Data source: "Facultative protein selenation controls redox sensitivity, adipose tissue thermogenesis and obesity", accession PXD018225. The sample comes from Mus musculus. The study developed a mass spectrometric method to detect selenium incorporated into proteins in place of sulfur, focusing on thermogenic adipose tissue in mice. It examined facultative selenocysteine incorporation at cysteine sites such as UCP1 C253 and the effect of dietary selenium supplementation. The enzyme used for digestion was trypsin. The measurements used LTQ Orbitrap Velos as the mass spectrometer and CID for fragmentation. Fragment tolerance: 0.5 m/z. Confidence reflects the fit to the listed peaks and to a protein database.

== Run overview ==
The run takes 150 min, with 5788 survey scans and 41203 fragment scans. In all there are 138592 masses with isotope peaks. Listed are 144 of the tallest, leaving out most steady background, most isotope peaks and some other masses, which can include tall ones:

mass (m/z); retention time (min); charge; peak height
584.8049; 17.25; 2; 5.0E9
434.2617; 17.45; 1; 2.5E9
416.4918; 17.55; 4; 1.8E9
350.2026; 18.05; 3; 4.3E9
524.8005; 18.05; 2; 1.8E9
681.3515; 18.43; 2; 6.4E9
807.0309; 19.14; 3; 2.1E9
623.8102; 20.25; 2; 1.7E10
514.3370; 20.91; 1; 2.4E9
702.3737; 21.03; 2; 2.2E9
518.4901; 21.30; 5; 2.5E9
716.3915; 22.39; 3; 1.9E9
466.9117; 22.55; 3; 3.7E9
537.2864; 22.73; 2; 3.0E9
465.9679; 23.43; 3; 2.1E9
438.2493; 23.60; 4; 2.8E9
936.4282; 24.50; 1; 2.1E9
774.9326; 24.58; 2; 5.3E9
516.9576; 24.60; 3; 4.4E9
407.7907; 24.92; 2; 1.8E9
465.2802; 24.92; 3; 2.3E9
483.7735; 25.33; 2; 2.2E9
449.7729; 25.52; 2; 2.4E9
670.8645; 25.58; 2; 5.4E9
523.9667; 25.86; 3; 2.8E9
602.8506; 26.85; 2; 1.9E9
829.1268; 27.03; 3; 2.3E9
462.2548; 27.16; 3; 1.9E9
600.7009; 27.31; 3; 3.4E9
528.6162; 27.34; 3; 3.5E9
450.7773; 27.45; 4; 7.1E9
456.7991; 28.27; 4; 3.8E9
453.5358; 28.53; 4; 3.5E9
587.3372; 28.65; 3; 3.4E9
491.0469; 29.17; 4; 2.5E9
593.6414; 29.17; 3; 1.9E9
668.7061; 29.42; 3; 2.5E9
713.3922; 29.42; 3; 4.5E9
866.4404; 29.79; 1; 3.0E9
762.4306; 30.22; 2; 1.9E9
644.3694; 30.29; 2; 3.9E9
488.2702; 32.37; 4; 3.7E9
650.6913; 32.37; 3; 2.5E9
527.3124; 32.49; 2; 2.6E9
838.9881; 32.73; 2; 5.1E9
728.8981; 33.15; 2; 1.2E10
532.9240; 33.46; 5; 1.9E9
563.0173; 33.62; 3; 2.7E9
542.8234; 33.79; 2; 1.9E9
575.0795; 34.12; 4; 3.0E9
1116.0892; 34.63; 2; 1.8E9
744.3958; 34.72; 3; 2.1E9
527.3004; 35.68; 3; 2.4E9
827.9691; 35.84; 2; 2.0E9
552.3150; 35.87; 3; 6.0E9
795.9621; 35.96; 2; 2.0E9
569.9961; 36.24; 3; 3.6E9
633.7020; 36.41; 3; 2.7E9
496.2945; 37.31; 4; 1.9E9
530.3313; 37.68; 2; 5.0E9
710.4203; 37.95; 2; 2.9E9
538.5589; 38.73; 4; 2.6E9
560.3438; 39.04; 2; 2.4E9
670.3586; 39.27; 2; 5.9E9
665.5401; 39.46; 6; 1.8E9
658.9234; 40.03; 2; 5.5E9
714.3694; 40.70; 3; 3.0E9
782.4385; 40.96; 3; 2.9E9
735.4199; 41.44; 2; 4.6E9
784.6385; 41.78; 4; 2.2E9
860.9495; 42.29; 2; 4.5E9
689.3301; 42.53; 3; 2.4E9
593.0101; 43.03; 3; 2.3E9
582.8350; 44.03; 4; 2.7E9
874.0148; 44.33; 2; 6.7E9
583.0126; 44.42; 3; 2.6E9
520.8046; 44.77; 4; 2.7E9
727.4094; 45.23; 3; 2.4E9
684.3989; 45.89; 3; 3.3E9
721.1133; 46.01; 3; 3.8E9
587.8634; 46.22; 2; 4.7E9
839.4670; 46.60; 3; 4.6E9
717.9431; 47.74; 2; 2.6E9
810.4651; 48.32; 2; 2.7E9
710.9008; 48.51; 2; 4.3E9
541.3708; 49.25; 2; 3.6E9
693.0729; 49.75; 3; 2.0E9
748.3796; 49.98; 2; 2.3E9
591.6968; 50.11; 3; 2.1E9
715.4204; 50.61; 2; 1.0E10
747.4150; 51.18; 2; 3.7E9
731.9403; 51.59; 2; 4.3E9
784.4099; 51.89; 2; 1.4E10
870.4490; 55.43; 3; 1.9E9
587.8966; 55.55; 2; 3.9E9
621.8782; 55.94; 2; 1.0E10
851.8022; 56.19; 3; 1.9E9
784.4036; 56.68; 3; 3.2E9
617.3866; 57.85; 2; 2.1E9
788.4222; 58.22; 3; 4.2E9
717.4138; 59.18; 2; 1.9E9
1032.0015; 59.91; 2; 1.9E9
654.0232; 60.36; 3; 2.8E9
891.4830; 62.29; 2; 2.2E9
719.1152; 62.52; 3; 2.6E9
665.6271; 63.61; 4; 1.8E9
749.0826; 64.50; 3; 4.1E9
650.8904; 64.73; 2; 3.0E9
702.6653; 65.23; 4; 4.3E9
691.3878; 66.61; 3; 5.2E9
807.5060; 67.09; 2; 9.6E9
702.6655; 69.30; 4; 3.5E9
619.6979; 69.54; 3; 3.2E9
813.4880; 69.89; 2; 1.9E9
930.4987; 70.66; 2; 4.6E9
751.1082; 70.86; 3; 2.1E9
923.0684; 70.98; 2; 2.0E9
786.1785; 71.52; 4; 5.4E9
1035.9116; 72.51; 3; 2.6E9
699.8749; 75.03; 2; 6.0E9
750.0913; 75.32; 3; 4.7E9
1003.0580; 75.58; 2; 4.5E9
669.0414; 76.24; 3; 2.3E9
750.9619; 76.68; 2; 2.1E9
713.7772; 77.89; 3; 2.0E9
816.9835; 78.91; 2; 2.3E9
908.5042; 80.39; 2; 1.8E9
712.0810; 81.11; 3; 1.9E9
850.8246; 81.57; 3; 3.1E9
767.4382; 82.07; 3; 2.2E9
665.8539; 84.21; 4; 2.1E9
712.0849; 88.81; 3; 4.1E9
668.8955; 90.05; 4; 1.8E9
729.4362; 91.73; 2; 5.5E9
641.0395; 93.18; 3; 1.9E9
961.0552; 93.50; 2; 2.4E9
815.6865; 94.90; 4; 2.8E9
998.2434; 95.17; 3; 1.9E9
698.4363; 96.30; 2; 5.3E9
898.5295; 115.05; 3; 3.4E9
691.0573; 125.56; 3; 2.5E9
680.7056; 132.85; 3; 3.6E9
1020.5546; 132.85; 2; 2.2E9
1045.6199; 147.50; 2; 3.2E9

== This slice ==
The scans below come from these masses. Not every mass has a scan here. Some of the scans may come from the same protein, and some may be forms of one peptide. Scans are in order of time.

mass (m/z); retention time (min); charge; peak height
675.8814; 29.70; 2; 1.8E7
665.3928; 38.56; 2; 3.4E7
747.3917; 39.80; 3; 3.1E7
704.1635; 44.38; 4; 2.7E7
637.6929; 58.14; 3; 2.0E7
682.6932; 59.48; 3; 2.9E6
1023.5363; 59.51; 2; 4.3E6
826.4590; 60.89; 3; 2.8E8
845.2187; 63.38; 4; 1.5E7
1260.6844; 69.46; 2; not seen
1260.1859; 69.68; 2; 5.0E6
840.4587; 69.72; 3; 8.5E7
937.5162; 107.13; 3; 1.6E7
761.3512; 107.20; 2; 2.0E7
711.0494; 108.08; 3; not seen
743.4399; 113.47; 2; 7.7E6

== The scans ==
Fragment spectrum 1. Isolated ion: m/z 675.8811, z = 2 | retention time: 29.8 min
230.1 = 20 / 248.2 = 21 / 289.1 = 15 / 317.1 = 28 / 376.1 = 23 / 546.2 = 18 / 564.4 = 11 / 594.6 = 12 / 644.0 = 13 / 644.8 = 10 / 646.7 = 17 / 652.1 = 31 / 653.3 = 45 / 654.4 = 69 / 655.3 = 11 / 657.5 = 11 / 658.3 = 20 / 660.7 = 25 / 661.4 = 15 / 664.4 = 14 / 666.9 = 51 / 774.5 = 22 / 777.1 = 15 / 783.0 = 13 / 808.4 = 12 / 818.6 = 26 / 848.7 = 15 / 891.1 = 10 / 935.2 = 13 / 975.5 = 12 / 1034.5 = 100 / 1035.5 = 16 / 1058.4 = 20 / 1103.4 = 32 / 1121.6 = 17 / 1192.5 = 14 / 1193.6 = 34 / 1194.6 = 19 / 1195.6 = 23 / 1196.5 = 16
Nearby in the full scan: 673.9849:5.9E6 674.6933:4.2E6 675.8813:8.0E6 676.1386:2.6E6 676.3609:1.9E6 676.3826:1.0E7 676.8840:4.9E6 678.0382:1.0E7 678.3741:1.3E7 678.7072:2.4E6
Sequence: [TMT6plex]-SPYC[Nethylmaleimide]GIK[TMT6plex]
Reliability: 95%
Explained peaks:
ion	m/z
a1+	289.1
b1+	317.1
y1+	376.1
y3+	546.2
precursor-H2O++	666.9
y4+	774.5
b6+	975.5
y6+	1034.5
y6+ iso1	1035.5

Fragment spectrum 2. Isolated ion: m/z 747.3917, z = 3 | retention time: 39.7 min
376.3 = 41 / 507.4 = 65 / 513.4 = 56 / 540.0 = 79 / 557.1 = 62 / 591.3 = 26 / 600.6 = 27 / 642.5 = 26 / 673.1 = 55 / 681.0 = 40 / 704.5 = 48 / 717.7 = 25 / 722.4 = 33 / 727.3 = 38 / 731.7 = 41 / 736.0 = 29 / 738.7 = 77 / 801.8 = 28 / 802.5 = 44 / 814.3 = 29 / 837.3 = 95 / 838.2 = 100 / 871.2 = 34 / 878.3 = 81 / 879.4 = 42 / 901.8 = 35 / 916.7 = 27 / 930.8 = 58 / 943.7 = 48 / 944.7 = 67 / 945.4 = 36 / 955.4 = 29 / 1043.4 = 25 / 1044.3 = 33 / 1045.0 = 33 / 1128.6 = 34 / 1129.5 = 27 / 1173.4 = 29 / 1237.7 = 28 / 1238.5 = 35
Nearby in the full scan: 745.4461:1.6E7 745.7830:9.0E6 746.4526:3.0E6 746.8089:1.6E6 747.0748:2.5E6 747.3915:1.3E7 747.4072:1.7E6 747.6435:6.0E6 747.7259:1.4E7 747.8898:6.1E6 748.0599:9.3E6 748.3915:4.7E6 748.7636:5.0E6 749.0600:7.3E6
Sequence: [TMT6plex]-VSGAAAQQAVSYPDNLTYR
Reliability: 60%
Explained peaks:
ion	m/z
b9++	507.4
b10++	557.1
b11-H2O++	591.3
b11++	600.6
b12-H2O++	673.1
b7+	814.3
y7+	878.3
y7+ iso1	879.4
b16++	901.8
y9+	1128.6
y9+ iso1	1129.5

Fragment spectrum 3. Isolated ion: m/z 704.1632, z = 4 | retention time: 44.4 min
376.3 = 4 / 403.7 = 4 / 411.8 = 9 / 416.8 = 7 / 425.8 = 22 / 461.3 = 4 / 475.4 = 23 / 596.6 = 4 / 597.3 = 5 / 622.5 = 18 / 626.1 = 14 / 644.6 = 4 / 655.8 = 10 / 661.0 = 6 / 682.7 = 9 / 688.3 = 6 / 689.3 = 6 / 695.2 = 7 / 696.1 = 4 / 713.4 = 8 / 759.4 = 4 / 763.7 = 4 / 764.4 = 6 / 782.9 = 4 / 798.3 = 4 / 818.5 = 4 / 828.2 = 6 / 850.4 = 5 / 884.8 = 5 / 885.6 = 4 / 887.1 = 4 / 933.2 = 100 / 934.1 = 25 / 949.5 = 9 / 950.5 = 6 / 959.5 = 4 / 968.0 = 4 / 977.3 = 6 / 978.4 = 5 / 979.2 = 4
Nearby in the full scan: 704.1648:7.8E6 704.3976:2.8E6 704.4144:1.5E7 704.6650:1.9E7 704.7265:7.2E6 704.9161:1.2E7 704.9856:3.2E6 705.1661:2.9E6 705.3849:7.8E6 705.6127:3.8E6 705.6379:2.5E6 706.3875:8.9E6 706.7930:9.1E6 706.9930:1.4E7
Sequence: [TMT6plex]-ITAPTHVPLQYIGPNQPQK[TMT6plex]PR
Reliability: 90%
Explained peaks:
ion	m/z
b6++	425.8
b7++	475.4
y14+++	622.5
y9++	626.1
b10++	644.6
y15+++	655.8
y10++	682.7
b5+	713.4
y12++	828.2
y14++	933.2
b7+	949.5
b7+ iso1	950.5

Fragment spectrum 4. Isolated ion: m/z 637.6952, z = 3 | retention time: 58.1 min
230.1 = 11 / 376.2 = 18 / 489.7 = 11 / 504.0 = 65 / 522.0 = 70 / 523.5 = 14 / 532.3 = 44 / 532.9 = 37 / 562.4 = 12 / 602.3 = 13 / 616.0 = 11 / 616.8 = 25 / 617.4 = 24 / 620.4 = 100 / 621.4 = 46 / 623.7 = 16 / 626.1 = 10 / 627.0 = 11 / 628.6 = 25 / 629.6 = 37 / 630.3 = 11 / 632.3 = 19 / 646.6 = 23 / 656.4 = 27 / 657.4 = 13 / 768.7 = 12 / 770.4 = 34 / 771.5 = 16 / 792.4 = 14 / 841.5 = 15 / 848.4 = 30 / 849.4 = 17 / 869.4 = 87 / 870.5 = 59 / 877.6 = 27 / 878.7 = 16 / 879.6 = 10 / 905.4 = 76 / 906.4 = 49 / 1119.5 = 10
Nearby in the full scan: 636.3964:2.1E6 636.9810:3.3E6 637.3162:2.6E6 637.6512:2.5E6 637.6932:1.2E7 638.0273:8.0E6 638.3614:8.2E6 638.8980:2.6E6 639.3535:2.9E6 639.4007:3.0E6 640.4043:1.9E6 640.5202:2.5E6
Sequence: [TMT6plex]-VVIDNVHGC[Nethylmaleimide]PFK[TMT6plex]
Reliability: 99%
Explained peaks:
ion	m/z
y1+	376.2
b7++	504.0
y6++	522.0
y2+ or b8-H2O++	523.5
b8++	532.3
y3-H2O+	602.3
y3+	620.4
y3+ iso1	621.4
y8++	628.6
b9++	646.6
b4+	656.4
b4+ iso1	657.4
b11++	768.7
b5+	770.4
b5+ iso1	771.5
y11++	792.4
y4+	848.4
y4+ iso1	849.4
b6+	869.4
b6+ iso1	870.5
y5+	905.4
y5+ iso1	906.4

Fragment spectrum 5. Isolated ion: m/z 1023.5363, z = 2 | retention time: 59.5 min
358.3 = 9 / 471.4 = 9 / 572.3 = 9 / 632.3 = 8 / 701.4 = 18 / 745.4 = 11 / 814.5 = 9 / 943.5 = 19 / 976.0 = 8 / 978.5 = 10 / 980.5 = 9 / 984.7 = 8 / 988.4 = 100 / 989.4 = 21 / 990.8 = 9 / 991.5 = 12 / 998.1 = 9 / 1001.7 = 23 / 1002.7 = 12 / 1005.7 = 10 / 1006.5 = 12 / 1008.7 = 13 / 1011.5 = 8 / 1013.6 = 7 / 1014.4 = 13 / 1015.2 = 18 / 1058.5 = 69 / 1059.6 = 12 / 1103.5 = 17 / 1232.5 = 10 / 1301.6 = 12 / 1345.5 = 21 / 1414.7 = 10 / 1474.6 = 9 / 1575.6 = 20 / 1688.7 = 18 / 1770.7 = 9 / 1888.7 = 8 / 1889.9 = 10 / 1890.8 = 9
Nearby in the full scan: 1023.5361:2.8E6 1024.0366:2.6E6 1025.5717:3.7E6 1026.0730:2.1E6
Sequence: [TMT6plex]-QITELEN[Deamidated]GGEILNETR
Reliability: 99%
Explained peaks:
ion	m/z
b1+	358.3
b2+	471.4
b3+	572.3
y5+	632.3
b4+	701.4
y6+	745.4
b5+	814.5
b6+	943.5
y9+	988.4
y9+ iso1	989.4
precursor-H2O++	1014.4
b7+	1058.5
b7+ iso1	1059.6
y10+	1103.5
y11+	1232.5
b10+	1301.6
y12+	1345.5
b11+	1414.7
y13+	1474.6
y14+	1575.6
y15+	1688.7
b14+	1770.7

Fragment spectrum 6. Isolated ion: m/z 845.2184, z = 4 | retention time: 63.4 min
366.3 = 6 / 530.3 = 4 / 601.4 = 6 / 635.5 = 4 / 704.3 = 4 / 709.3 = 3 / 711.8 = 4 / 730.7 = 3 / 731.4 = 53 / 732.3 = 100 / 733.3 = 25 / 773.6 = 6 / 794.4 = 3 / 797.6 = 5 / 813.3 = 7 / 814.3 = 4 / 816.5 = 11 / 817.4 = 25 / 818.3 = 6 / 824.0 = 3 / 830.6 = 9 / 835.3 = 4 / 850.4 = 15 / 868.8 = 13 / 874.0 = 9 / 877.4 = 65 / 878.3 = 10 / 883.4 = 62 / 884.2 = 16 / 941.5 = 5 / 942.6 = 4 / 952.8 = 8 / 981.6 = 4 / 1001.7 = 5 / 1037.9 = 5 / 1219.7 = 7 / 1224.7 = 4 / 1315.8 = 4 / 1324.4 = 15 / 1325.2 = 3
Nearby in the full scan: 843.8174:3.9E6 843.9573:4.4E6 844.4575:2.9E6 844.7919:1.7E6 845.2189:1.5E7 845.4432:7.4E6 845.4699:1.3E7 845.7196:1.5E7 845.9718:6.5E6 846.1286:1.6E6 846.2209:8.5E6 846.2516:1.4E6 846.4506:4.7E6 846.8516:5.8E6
Sequence: [TMT6plex]-TQIQQLPEHIK[TMT6plex]EPMWETVPEEK[TMT6plex]
Reliability: 90%
Explained peaks:
ion	m/z
y4++	366.3
b10++	709.3
y4+	731.4
b16+++	816.5
y5+	830.6
b17+++	850.4
b18+++	883.4
b6+	941.5
b6+ iso1	942.6
b12++	952.8
y13++	1037.9
b18++	1324.4

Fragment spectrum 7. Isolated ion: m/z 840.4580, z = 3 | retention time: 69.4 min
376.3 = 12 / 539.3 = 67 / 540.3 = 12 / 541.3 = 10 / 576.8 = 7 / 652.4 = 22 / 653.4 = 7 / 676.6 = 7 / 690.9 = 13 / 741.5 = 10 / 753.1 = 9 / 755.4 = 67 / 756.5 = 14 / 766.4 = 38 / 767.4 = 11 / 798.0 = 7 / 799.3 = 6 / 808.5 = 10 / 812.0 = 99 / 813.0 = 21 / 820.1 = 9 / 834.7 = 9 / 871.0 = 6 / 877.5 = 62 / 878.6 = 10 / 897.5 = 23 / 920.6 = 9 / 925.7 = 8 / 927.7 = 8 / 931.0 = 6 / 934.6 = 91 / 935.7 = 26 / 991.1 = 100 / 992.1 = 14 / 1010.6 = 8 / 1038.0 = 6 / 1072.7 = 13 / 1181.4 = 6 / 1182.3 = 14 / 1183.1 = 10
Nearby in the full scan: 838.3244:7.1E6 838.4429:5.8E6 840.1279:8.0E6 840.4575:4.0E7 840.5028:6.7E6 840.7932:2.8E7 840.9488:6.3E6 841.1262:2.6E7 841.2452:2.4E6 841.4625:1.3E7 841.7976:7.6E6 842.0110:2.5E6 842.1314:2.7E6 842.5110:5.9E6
Sequence: [TMT6plex]-TK[TMT6plex]EYTAC[Nethylmaleimide]ELMNIYK[TMT6plex]
Reliability: 99%
Explained peaks:
ion	m/z
y1+	376.3
y2+	539.3
y2+ iso1	540.3
b6++	576.8
y3+	652.4
y3+ iso1	653.4
b7++	690.9
b8++	755.4
y4+	766.4
y4+ iso1	767.4
b9++	812.0
precursor-H2O+++	834.7
b10++	877.5
y5+	897.5
b11-H2O++	925.7
b11++	934.6
b12++	991.1
y6+	1010.6
b13++	1072.7

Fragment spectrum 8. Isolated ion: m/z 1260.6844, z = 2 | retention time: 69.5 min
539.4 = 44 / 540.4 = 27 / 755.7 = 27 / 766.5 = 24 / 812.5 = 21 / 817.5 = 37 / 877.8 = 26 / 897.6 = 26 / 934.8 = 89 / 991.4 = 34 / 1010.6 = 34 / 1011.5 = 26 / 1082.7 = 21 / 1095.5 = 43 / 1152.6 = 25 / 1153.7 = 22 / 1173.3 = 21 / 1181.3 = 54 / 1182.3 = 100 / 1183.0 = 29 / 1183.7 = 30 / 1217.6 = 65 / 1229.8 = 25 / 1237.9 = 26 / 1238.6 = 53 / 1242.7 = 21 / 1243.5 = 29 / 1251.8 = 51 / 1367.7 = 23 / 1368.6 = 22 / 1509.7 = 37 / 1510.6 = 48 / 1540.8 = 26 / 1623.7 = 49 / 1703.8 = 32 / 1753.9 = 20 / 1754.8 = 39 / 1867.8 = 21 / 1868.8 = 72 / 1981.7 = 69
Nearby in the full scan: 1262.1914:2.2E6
Sequence: [TMT6plex]-TK[TMT6plex]EYTAC[Nethylmaleimide]ELMNIYK[TMT6plex] picked at isotope +1
Reliability: 95%
Explained peaks:
ion	m/z
y2+	539.4
b8++	755.7
y4+	766.5
b3+	817.5
b10++	877.8
y5+	897.6
y6+	1010.6
y6+ iso1	1011.5
y13++	1095.5
b6+	1152.6
b6+ iso1	1153.7
y8+	1367.7
y8+ iso1	1368.6
b8+	1509.7
b10+	1753.9

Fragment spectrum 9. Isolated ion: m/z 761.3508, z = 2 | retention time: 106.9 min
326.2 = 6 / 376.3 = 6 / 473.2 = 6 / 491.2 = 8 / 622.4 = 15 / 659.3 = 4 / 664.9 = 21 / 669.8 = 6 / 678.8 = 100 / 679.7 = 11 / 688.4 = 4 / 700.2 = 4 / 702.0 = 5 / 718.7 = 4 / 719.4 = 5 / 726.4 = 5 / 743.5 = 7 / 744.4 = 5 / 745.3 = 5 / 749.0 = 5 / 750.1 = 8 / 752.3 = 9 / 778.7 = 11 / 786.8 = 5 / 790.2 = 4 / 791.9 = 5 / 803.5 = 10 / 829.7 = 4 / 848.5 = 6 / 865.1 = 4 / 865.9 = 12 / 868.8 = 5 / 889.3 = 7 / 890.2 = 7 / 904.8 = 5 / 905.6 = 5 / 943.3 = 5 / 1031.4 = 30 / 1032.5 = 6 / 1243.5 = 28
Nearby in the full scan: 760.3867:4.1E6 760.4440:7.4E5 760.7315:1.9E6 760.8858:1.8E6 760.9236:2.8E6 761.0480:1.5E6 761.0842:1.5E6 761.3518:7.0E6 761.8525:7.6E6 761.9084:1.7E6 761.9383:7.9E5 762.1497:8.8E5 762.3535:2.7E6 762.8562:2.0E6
Sequence: [TMT6plex]-QDWGSC[Nethylmaleimide]PDIF
Reliability: 99%
Explained peaks:
ion	m/z
y4+	491.2
b3+	659.3
a4+	688.4
precursor-H2O++	752.3
b5+	803.5
b6+	1031.4
b6+ iso1	1032.5
b8+	1243.5

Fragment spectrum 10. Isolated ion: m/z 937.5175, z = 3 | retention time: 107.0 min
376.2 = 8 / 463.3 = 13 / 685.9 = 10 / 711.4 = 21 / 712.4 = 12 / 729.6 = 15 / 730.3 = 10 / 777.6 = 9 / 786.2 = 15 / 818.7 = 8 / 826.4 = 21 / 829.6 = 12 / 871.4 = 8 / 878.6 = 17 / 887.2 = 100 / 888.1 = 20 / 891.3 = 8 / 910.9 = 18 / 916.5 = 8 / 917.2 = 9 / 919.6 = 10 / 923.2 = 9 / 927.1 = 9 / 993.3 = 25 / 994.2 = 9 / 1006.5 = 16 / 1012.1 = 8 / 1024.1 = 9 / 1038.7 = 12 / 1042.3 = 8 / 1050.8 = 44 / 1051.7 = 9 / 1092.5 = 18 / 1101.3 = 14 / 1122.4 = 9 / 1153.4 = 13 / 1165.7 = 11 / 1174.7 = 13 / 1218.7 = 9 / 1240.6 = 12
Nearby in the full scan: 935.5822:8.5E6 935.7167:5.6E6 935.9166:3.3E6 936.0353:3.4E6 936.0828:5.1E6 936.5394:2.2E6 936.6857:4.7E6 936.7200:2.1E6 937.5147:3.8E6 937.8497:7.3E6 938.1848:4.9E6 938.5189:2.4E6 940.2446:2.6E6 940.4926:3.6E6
Sequence: [TMT6plex]-K[TMT6plex]LAQEC[Nethylmaleimide]NSLSDVLDTFSK[TMT6plex]
Reliability: 99%
Explained peaks:
ion	m/z
y1+	376.2
y2+	463.3
b7++	685.9
y4+	711.4
y4+ iso1	712.4
b8++	729.6
b9++	786.2
y5+	826.4
b10++	829.6
b11++	887.2
b13++	993.3
y7+	1038.7
b14++	1050.8
b15++	1101.3
b16-H2O++	1165.7
b16++	1174.7
y9+	1240.6

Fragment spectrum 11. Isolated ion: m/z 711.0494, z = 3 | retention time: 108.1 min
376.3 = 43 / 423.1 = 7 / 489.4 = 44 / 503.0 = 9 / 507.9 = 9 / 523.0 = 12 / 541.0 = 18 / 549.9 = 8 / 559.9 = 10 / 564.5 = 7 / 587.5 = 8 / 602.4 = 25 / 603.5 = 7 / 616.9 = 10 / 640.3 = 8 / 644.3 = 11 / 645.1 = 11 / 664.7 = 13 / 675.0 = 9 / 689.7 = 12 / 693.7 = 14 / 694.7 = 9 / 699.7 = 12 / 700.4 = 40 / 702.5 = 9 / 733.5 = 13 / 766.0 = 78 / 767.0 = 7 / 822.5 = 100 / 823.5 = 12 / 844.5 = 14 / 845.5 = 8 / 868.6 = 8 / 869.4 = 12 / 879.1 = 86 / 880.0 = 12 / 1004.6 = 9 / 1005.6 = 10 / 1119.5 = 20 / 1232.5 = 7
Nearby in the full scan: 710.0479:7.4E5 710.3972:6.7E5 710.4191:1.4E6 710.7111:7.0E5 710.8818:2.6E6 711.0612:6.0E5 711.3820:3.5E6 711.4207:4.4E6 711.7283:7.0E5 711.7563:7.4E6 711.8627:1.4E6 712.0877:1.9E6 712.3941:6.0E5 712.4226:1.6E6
Sequence: [TMT6plex]-IPM[Oxidation]PVNFNEPLSMLQR
Reliability: 60%
Explained peaks:
ion	m/z
b7++	523.0
b3+	587.5
b9++	644.3
y11++	675.0
y7+	844.5
y7+ iso1	845.5
a6+	869.4

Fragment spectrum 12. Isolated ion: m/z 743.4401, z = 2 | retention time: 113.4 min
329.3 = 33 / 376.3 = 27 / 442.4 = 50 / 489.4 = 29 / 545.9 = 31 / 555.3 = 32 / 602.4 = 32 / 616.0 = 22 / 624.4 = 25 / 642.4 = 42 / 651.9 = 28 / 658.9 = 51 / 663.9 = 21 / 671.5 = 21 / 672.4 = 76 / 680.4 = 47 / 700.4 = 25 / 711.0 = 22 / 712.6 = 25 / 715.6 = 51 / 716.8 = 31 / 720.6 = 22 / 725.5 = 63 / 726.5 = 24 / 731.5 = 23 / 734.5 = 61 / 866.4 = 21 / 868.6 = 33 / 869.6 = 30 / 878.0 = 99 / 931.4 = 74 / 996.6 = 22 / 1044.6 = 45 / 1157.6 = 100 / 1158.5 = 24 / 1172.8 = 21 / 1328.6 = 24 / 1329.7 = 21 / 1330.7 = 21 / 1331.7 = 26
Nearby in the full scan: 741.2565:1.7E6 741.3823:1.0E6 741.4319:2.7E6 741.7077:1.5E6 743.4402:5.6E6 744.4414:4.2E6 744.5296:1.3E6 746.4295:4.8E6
Sequence: [TMT6plex]-VLISILQSC[Nethylmaleimide]R
Reliability: 99%
Explained peaks:
ion	m/z
b1+	329.3
b2+	442.4
b3+	555.3
b4-H2O+	624.4
b4+	642.4
y5+	731.5
precursor-H2O++	734.5
b6+	868.6
y7+	931.4
b7+	996.6
y8+	1044.6
y9+	1157.6
y9+ iso1	1158.5

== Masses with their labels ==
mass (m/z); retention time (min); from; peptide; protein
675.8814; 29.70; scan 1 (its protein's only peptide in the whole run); [TMT6plex]-SPYC[Nethylmaleimide]GIK[TMT6plex]; Lipt1 (rests on one peptide)
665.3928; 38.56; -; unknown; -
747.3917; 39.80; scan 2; [TMT6plex]-VSGAAAQQAVSYPDNLTYR (uncertain); Dgat1, if the peptide is right
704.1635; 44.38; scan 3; [TMT6plex]-ITAPTHVPLQYIGPNQPQK[TMT6plex]PR; Sars2
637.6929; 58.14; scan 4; [TMT6plex]-VVIDNVHGC[Nethylmaleimide]PFK[TMT6plex]; Fastkd2
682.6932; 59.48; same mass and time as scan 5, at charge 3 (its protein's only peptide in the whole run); [TMT6plex]-QITELEN[Deamidated]GGEILNETR; Gatb (rests on one peptide)
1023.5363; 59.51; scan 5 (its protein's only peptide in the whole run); [TMT6plex]-QITELEN[Deamidated]GGEILNETR; Gatb (rests on one peptide)
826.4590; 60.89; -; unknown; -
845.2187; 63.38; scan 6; [TMT6plex]-TQIQQLPEHIK[TMT6plex]EPMWETVPEEK[TMT6plex]; Mrps10
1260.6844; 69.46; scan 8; [TMT6plex]-TK[TMT6plex]EYTAC[Nethylmaleimide]ELMNIYK[TMT6plex] picked at isotope +1; Farsb
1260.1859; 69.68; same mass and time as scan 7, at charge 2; [TMT6plex]-TK[TMT6plex]EYTAC[Nethylmaleimide]ELMNIYK[TMT6plex]; Farsb
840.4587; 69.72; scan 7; [TMT6plex]-TK[TMT6plex]EYTAC[Nethylmaleimide]ELMNIYK[TMT6plex]; Farsb
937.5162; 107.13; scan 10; [TMT6plex]-K[TMT6plex]LAQEC[Nethylmaleimide]NSLSDVLDTFSK[TMT6plex]; Fastkd2
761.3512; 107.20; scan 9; [TMT6plex]-QDWGSC[Nethylmaleimide]PDIF; Osbp
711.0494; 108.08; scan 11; [TMT6plex]-IPM[Oxidation]PVNFNEPLSMLQR (uncertain); Osbp (or a close relative), if the peptide is right
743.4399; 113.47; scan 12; [TMT6plex]-VLISILQSC[Nethylmaleimide]R; Fastkd2

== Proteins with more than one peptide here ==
- Scans 4, 10 and 12: 3 peptides of FAST kinase domain-containing protein 2, mitochondrial (Fastkd2, Q922E6). These scans cover residues 144-161 and 355-376 of its 689 residues.